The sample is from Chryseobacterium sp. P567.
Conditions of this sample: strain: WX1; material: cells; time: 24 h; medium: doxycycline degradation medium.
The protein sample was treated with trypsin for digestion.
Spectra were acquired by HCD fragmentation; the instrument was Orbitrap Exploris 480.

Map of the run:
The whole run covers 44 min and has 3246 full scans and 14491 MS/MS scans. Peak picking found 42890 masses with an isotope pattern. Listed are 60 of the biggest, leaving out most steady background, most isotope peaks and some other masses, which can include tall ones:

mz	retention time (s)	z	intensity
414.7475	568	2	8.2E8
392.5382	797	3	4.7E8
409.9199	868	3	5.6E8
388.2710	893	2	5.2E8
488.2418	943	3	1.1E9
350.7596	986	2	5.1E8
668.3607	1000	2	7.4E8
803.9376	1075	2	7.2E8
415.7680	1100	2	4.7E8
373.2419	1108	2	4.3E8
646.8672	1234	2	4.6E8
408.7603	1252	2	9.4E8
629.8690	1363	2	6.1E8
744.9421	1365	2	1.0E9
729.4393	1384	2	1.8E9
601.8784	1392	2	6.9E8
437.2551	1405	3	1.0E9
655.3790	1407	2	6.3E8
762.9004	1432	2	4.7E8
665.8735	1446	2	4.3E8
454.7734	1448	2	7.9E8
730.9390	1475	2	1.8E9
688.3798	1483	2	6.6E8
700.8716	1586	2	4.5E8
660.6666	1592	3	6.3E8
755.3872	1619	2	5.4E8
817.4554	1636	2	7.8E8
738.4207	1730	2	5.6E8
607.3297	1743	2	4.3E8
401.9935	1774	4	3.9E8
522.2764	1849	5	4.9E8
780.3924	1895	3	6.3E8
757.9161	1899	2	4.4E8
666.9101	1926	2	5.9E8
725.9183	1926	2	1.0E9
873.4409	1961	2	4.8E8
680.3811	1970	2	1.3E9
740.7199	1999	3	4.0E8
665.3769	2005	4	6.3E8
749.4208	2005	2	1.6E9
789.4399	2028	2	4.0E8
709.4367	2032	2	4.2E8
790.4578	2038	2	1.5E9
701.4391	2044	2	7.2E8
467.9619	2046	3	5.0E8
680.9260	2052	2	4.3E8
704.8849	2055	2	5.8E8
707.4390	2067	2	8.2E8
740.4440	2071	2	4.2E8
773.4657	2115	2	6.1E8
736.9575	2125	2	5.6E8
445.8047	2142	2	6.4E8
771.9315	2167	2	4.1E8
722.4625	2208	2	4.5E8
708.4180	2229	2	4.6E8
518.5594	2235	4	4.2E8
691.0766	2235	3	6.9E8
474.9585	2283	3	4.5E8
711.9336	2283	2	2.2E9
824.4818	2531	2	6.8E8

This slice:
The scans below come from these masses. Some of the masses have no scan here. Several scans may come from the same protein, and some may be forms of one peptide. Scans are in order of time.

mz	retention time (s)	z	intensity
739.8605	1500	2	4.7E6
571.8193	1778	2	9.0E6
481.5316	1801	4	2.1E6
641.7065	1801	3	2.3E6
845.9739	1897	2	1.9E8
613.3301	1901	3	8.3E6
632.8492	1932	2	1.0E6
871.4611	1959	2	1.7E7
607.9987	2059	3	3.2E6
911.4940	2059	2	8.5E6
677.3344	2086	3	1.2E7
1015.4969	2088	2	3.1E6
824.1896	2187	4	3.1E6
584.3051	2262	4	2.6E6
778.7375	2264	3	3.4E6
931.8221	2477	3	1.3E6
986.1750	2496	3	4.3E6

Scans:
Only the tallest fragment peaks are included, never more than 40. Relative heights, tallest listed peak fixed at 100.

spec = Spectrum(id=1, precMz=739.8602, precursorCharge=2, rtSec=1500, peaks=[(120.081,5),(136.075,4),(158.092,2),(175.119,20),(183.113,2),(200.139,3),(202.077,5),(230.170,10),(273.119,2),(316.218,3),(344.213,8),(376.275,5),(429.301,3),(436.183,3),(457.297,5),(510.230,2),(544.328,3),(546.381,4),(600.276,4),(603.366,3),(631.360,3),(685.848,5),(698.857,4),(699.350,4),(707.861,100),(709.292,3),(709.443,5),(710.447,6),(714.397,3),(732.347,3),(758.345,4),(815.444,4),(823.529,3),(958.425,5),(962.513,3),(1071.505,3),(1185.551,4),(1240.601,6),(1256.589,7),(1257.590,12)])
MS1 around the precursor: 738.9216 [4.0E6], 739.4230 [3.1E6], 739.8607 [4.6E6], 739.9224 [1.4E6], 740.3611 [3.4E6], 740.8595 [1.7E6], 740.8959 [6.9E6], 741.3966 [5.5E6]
Marked peaks: 175.12 [y1]; 600.28 [y4]; 344.21 [b1]; 457.30 [b2]; 544.33 [b3]; 631.36 [b4]; 158.09 [y1-NH3]; 273.12 [y2-NH3]; 436.18 [y3-NH3]; 958.43 [y8-CH4SO]; 1071.51 [y9-CH4SO]; 714.40 [b5-CH4SO]; 815.44 [b6-CH4SO]; 962.51 [b7-CH4SO]; 1240.60 [b9-CH4SO]; 316.22 [a1]; 429.30 [a2]; 603.37 [a4]; 707.86 [p-CH4SO++]; 120.08 [imm. F]; 136.08 [imm. Y]; 230.17 [intact tag]
Assignment: [TMT6plex]-NLSSM[Oxidation]TFYDR
Confidence: 0.99
Protein: Phenylacetic acid degradation bifunctional protein PaaZ (paaZ, A0A411DSJ9, Chryseobacterium indologenes)

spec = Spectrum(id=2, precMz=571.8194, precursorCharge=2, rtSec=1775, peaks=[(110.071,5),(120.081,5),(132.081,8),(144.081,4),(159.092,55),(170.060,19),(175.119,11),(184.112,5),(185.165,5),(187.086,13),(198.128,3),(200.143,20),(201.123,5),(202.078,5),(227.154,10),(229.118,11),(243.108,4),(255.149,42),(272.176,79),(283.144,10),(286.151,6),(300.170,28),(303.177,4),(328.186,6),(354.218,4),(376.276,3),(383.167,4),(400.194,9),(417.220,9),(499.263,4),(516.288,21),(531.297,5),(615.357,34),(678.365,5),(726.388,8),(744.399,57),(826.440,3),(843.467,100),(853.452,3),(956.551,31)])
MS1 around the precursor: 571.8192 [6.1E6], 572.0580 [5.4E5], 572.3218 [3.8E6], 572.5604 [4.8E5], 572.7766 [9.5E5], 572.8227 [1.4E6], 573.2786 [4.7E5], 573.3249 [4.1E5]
Marked peaks: 175.12 [y1]; 303.18 [y2]; 417.22 [y3]; 516.29 [y4]; 615.36 [y5]; 744.40 [y6]; 843.47 [y7]; 956.55 [y8]; 300.17 [b2]; 286.15 [y2-NH3]; 400.19 [y3-NH3]; 499.26 [y4-NH3]; 726.39 [y6-H2O]; 826.44 [y7-NH3]; 272.18 [a2]; 201.12 [int(VE-CO)]; 229.12 [int(VE)]; 243.11 [int(NQ)]; 328.19 [int(VEV)]; 159.09 [imm. W]
Assignment: WLVEVVNQR
Confidence: 0.99
Protein: Phenylacetic acid degradation bifunctional protein PaaZ (paaZ, A0A411DSJ9, Chryseobacterium indologenes)

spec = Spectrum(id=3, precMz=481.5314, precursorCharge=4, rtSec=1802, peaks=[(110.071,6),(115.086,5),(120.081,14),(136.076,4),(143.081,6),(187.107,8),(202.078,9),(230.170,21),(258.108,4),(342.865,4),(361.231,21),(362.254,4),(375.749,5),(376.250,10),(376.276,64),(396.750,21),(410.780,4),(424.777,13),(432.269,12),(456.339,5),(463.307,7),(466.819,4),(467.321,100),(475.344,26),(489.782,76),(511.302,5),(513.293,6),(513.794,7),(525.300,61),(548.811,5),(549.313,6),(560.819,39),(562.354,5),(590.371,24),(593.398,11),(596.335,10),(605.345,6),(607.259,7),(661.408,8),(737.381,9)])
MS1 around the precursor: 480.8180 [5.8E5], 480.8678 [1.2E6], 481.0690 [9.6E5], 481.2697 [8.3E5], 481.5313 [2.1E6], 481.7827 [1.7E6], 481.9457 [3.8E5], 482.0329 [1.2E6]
Marked peaks: 376.28 [y1]; 475.34 [y2]; 590.37 [y3]; 661.41 [y4]; 456.34 [b2]; 593.40 [b3]; 361.23 [b4++]; 396.75 [b5++]; 432.27 [b6++]; 489.78 [b7++]; 525.30 [b8++]; 560.82 [b9++]; 596.34 [b10++]; 115.09 [int(AA-CO)]; 143.08 [int(AA)]; 258.11 [int(AAD)]; 110.07 [imm. H]; 230.17 [intact tag]
Assignment: [TMT6plex]-LLHQAADAAAAADVK[TMT6plex]
Confidence: 0.99
Protein: Cation:proton antiporter (EU348_03645, A0A411DJ17, Chryseobacterium indologenes)

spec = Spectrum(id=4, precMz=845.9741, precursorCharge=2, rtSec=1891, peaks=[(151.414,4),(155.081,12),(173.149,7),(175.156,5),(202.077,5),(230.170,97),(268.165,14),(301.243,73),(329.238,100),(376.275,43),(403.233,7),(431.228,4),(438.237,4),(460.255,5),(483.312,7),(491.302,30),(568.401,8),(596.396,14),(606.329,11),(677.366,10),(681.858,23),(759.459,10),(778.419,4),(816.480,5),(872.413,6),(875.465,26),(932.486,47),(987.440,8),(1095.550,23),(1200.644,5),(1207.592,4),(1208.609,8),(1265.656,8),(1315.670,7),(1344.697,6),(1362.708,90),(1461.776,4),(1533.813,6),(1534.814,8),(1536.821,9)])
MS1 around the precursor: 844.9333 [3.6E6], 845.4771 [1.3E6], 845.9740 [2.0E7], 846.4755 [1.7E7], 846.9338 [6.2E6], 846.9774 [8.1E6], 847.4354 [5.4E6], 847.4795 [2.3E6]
Marked peaks: 376.28 [y1]; 491.30 [y2]; 606.33 [y3]; 677.37 [y4]; 778.42 [y5]; 875.47 [y6]; 438.24 [y6++]; 932.49 [y7]; 1095.55 [y8]; 1265.66 [y10]; 1362.71 [y11]; 681.86 [y11++]; 329.24 [b1]; 483.31 [b3]; 596.40 [b4]; 759.46 [b5]; 816.48 [b6]; 1200.64 [b10]; 1315.67 [b11]; 1344.70 [y11-H2O]; 301.24 [a1]; 568.40 [a4]; 155.08 [int(PG)]; 268.17 [int(PGL)]; 431.23 [int(PGLY)]; 230.17 [intact tag]
Assignment: [TMT6plex]-VPGLYGPTADDK[TMT6plex]
Confidence: 0.99
Protein: Damage-inducible protein DinB (EU348_10915, A0A411DMR8, Chryseobacterium indologenes)

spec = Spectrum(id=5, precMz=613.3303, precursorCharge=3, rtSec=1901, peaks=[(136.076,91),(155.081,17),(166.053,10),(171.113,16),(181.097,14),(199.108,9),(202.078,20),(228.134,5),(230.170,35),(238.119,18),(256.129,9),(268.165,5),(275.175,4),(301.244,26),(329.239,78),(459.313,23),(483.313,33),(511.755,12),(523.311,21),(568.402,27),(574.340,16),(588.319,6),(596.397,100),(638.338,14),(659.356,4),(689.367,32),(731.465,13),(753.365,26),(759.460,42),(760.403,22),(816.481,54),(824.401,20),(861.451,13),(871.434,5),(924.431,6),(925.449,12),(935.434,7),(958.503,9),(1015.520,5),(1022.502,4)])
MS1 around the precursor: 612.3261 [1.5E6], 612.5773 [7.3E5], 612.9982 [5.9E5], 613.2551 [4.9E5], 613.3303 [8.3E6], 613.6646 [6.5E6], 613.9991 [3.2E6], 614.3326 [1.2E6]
Against scan 4, this peptide measures about 147.04 Da heavier. Shared peaks include that scan's b1, b3, b4, b5 and b6. Moved by the same mass: scan 4's y1 to 523.31 (y2 here), y2 to 638.34 (y3 here), y3 to 753.37 (y4 here), y4 to 824.40 (y5 here), y5 to 925.45 (y6 here).
Marked peaks: 166.05 [y1]; 523.31 [y2]; 638.34 [y3]; 753.37 [y4]; 824.40 [y5]; 925.45 [y6]; 1022.50 [y7]; 511.76 [y7++]; 329.24 [b1]; 483.31 [b3]; 596.40 [b4]; 759.46 [b5]; 816.48 [b6]; 459.31 [y2-CH4SO]; 574.34 [y3-CH4SO]; 689.37 [y4-CH4SO]; 760.40 [y5-CH4SO]; 861.45 [y6-CH4SO]; 958.50 [y7-CH4SO]; 1015.52 [y8-CH4SO]; 301.24 [a1]; 568.40 [a4]; 731.47 [a5]; 155.08 [int(PG)]; 171.11 [int(GL)]; 181.10 [int(PT-H2O)]; 199.11 [int(PT)]; 238.12 [int(GPT-H2O)]; 256.13 [int(GPT)]; 268.17 [int(PGL)]; 588.32 [int(DDK[TMT6plex])]; 659.36 [int(ADDK[TMT6plex])]; 136.08 [imm. Y]; 230.17 [intact tag]
Assignment: [TMT6plex]-VPGLYGPTADDK[TMT6plex]M[Oxidation]
Confidence: 0.99
Protein: Damage-inducible protein DinB (EU348_10915, A0A411DMR8, Chryseobacterium indologenes)

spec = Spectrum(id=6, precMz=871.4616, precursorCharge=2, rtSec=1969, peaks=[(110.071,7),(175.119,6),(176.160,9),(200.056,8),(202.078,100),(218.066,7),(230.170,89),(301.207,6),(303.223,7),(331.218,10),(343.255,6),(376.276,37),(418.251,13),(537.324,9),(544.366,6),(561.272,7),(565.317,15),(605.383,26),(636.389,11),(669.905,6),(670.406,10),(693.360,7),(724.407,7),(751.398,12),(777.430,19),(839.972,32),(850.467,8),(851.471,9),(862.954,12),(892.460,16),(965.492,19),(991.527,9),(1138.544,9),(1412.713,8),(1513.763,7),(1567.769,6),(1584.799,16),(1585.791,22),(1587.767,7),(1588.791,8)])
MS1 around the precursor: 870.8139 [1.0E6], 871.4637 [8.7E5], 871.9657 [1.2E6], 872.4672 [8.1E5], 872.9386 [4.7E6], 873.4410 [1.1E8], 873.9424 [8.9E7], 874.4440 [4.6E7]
Marked peaks: 376.28 [y1]; 605.38 [y3]; 777.43 [y5]; 892.46 [y6]; 991.53 [y7]; 331.22 [b1]; 418.25 [b2]; 565.32 [b3]; 751.40 [b4]; 850.47 [b5]; 965.49 [b6]; 303.22 [a1]; 537.32 [a3]; 862.95 [p-NH3++]; 230.17 [intact tag]
Assignment: [TMT6plex]-TSFWVDGDTQK[TMT6plex]
Confidence: 0.99
Protein: Phenylacetic acid degradation bifunctional protein PaaZ (paaZ, A0A411DSJ9, Chryseobacterium indologenes)

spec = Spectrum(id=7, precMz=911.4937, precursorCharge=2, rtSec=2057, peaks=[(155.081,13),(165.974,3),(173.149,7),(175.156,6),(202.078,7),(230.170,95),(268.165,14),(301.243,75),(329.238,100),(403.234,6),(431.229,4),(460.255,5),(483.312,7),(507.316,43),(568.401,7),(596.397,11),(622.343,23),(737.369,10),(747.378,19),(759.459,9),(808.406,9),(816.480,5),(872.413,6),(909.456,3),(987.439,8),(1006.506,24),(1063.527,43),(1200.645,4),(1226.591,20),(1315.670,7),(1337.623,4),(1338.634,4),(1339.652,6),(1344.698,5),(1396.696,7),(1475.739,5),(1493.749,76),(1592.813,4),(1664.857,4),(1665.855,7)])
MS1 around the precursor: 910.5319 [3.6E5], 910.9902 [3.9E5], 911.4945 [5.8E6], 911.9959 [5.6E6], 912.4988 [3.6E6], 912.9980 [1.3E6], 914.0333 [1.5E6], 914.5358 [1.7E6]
Against scan 5, the neutral mass is about 16.00 Da lighter. Recurring here: scan 5's b1, b3, b4, b5 and b6. Moved by the same mass: scan 5's y2 to 507.32, y3 to 622.34, y4 to 737.37, y5 to 808.41, y6 to 909.46.
Marked peaks: 507.32 [y2]; 622.34 [y3]; 737.37 [y4]; 808.41 [y5]; 909.46 [y6]; 1006.51 [y7]; 1063.53 [y8]; 1226.59 [y9]; 1396.70 [y11]; 1493.75 [y12]; 747.38 [y12++]; 329.24 [b1]; 483.31 [b3]; 596.40 [b4]; 759.46 [b5]; 816.48 [b6]; 1200.65 [b10]; 1315.67 [b11]; 1475.74 [y12-H2O]; 301.24 [a1]; 568.40 [a4]; 155.08 [int(PG)]; 268.17 [int(PGL)]; 431.23 [int(PGLY)]; 230.17 [intact tag]
Assignment: [TMT6plex]-VPGLYGPTADDK[TMT6plex]M
Confidence: 0.99
Protein: Damage-inducible protein DinB (EU348_10915, A0A411DMR8, Chryseobacterium indologenes)

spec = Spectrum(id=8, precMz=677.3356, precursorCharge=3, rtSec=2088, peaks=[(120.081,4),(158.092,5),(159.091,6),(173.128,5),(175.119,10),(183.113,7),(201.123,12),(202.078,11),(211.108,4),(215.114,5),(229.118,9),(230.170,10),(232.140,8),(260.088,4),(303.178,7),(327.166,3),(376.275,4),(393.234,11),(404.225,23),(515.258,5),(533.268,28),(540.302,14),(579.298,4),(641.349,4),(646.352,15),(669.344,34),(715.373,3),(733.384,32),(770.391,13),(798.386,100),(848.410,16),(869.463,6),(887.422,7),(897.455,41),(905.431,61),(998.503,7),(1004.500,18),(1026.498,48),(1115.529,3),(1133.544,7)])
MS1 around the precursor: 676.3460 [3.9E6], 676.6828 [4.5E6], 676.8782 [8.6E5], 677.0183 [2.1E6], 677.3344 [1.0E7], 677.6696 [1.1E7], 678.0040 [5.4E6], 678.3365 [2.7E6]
Marked peaks: 175.12 [y1]; 232.14 [y2]; 303.18 [y3]; 404.23 [y4]; 533.27 [y5]; 646.35 [y6]; 733.38 [y7]; 848.41 [y8]; 905.43 [y9]; 1004.50 [y10]; 1133.54 [y11]; 393.23 [b1]; 540.30 [b2]; 669.34 [b3]; 798.39 [b4]; 897.46 [b5]; 1026.50 [b6]; 158.09 [y1-NH3]; 215.11 [y2-NH3]; 515.26 [y5-H2O]; 715.37 [y7-H2O]; 887.42 [y9-H2O]; 1115.53 [y11-H2O]; 641.35 [a3]; 770.39 [a4]; 869.46 [a5]; 998.50 [a6]; 173.13 [int(SL-CO)]; 183.11 [int(SL-H2O)]; 201.12 [int(SL)]; 211.11 [int(EV-H2O)]; 229.12 [int(EV)]; 260.09 [int(GDS)]; 120.08 [imm. F]; 230.17 [intact tag]
Assignment: [TMT6plex]-YFEEVEVGDSLETAGR
Confidence: 0.99
Protein: Phenylacetic acid degradation bifunctional protein PaaZ (paaZ, A0A411DSJ9, Chryseobacterium indologenes)

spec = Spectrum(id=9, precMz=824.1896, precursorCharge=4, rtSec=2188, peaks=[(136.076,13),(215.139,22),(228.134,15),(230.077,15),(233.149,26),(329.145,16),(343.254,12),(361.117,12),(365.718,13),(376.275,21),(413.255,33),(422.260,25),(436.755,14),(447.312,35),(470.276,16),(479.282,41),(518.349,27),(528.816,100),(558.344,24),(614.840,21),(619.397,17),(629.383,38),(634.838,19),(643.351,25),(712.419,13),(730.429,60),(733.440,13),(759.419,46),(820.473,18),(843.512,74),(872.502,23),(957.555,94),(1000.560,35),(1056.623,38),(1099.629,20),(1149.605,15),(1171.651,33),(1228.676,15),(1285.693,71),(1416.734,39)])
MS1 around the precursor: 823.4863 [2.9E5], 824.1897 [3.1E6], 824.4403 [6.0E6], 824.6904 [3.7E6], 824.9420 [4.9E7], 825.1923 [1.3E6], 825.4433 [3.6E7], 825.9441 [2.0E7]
Marked peaks: 376.28 [y1]; 447.31 [y2]; 518.35 [y3]; 619.40 [y4]; 733.44 [y5]; 820.47 [y6]; 1149.61 [y10]; 558.34 [b4]; 759.42 [b6]; 872.50 [b7]; 1000.56 [b8]; 1099.63 [b9]; 1416.73 [y25-NH3++]; 136.08 [imm. Y]
Assignment: [TMT6plex]-SAGISNLQVQEQDGILYVSGNASNTAAK[TMT6plex]
Confidence: 0.90
Protein: SH3 domain-containing protein (EU348_04815, A0A411DJK0, Chryseobacterium indologenes)

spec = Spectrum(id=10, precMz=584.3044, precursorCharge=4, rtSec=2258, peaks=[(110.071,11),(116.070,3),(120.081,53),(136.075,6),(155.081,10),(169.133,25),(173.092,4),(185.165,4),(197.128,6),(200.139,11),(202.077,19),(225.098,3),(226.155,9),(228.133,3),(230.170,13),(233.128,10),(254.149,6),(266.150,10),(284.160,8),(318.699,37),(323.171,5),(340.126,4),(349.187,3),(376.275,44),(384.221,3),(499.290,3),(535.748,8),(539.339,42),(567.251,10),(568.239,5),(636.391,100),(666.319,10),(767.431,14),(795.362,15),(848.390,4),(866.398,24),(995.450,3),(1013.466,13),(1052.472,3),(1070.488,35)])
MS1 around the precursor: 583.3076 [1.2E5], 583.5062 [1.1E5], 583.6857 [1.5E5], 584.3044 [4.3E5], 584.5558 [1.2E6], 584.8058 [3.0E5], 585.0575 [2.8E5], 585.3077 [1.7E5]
Marked peaks: 376.28 [y1]; 539.34 [y2]; 636.39 [y3]; 318.70 [y3++]; 767.43 [y4]; 384.22 [y4++]; 228.13 [b2]; 567.25 [b5]; 666.32 [b6]; 795.36 [b7]; 866.40 [b8]; 1013.47 [b9]; 1070.49 [b10]; 535.75 [b10++]; 848.39 [b8-H2O]; 995.45 [b9-H2O]; 1052.47 [b10-H2O]; 200.14 [a2]; 155.08 [int(GP)]; 169.13 [int(PV-CO)]; 197.13 [int(PV)]; 225.10 [int(SH)]; 254.15 [int(GPV)]; 266.15 [int(PVS-H2O)]; 284.16 [int(PVS)]; 340.13 [int(SHD)]; 110.07 [imm. H]; 120.08 [imm. F]; 136.08 [imm. Y]; 230.17 [intact tag]
Assignment: NISHDVEAFGPVSTLMPYK[TMT6plex]
Confidence: 0.99
Protein: Phenylacetic acid degradation bifunctional protein PaaZ (paaZ, A0A411DSJ9, Chryseobacterium indologenes)

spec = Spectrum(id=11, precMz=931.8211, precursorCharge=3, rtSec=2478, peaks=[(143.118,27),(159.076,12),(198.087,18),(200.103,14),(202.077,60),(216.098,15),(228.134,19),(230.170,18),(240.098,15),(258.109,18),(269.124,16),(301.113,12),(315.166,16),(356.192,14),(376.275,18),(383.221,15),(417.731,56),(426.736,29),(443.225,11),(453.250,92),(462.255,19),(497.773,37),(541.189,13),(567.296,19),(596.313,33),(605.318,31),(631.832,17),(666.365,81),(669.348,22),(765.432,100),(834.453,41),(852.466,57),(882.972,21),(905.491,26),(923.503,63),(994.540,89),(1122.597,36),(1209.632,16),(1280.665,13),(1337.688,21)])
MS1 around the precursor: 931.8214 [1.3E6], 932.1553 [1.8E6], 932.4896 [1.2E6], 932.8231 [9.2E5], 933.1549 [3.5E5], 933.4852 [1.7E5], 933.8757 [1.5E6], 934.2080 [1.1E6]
Marked peaks: 567.30 [b3]; 666.37 [b4]; 765.43 [b5]; 852.47 [b6]; 923.50 [b7]; 994.54 [b8]; 1122.60 [b9]; 1209.63 [b10]; 1280.67 [b11]; 1337.69 [b12]; 462.26 [b2-H2O]; 834.45 [b6-H2O]; 905.49 [b7-H2O]; 159.08 [int(SA)]; 198.09 [int(QS-H2O)]; 200.10 [int(AQ)]; 216.10 [int(QS)]; 228.13 [int(NL)]; 240.10 [int(QE-H2O)]; 258.11 [int(QE)]; 301.11 [int(QDG)]; 315.17 [int(ISN)]; 356.19 [int(NLQ)]; 443.23 [int(SNLQ)]; 230.17 [intact tag]
Assignment: [TMT6plex]-YSSVVSAAQSAGISNLQVQEQDGIL
Confidence: 0.90
Protein: SH3 domain-containing protein (EU348_04815, A0A411DJK0, Chryseobacterium indologenes)

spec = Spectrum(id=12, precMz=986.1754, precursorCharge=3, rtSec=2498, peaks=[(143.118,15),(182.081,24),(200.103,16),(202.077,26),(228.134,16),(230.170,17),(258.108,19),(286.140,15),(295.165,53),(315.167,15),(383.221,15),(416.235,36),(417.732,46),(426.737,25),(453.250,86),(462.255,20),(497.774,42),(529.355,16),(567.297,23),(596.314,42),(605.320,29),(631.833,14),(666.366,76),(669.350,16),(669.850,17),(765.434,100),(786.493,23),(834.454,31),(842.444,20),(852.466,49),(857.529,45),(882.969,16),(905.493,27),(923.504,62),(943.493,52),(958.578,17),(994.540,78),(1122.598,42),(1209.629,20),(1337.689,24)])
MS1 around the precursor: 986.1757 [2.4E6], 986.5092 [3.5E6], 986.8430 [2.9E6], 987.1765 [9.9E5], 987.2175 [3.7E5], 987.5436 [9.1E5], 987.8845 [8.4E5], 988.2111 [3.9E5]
Relative to scan 11, this peptide measures about 163.06 Da heavier. Shared peaks include that scan's b4, b5, b6, b7, b8, b9, b10 and b12.
Marked peaks: 182.08 [y1]; 295.17 [y2]; 567.30 [b3]; 666.37 [b4]; 765.43 [b5]; 852.47 [b6]; 923.50 [b7]; 994.54 [b8]; 1122.60 [b9]; 1209.63 [b10]; 1337.69 [b12]; 462.26 [b2-H2O]; 834.45 [b6-H2O]; 905.49 [b7-H2O]; 200.10 [int(AQ)]; 228.13 [int(NL)]; 258.11 [int(QE)]; 286.14 [int(DGI)]; 315.17 [int(ISN)]; 230.17 [intact tag]
Assignment: [TMT6plex]-YSSVVSAAQSAGISNLQVQEQDGILY
Confidence: 0.90
Protein: SH3 domain-containing protein (EU348_04815, A0A411DJK0, Chryseobacterium indologenes)

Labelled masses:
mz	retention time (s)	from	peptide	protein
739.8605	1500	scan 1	[TMT6plex]-NLSSM[Oxidation]TFYDR	paaZ
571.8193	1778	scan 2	WLVEVVNQR	paaZ
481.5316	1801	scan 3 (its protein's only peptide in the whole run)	[TMT6plex]-LLHQAADAAAAADVK[TMT6plex]	Cation:proton antiporter (A0A411DJ17) (rests on one peptide)
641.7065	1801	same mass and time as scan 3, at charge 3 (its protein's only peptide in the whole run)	[TMT6plex]-LLHQAADAAAAADVK[TMT6plex]	Cation:proton antiporter (A0A411DJ17) (rests on one peptide)
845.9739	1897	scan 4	[TMT6plex]-VPGLYGPTADDK[TMT6plex]	Damage-inducible protein DinB (A0A411DMR8)
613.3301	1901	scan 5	[TMT6plex]-VPGLYGPTADDK[TMT6plex]M[Oxidation]	Damage-inducible protein DinB (A0A411DMR8)
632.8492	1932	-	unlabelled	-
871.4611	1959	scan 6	[TMT6plex]-TSFWVDGDTQK[TMT6plex]	paaZ
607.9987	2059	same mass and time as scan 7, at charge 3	[TMT6plex]-VPGLYGPTADDK[TMT6plex]M	Damage-inducible protein DinB (A0A411DMR8)
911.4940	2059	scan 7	[TMT6plex]-VPGLYGPTADDK[TMT6plex]M	Damage-inducible protein DinB (A0A411DMR8)
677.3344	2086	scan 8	[TMT6plex]-YFEEVEVGDSLETAGR	paaZ
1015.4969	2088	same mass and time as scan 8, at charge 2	[TMT6plex]-YFEEVEVGDSLETAGR	paaZ
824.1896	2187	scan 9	[TMT6plex]-SAGISNLQVQEQDGILYVSGNASNTAAK[TMT6plex]	SH3 domain-containing protein (A0A411DJK0)
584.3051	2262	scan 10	NISHDVEAFGPVSTLMPYK[TMT6plex]	paaZ
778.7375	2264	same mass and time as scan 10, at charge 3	NISHDVEAFGPVSTLMPYK[TMT6plex]	paaZ
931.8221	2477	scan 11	[TMT6plex]-YSSVVSAAQSAGISNLQVQEQDGIL	SH3 domain-containing protein (A0A411DJK0)
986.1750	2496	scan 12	[TMT6plex]-YSSVVSAAQSAGISNLQVQEQDGILY	SH3 domain-containing protein (A0A411DJK0)

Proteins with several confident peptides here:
- Scans 1, 2, 6, 8 and 10: 5 peptides of Phenylacetic acid degradation bifunctional protein PaaZ (paaZ, A0A411DSJ9, Chryseobacterium indologenes). These scans cover residues 55-64, 121-131, 392-410, 533-548 and 653-661 of its 831 residues.
- Scans 4, 5 and 7: 2 peptides of Damage-inducible protein DinB (EU348_10915, A0A411DMR8, Chryseobacterium indologenes). These scans cover residues 153-165 of its 165 residues.
- Scans 9, 11 and 12: 3 peptides of SH3 domain-containing protein (EU348_04815, A0A411DJK0, Chryseobacterium indologenes). These scans cover residues 8-44 of its 139 residues.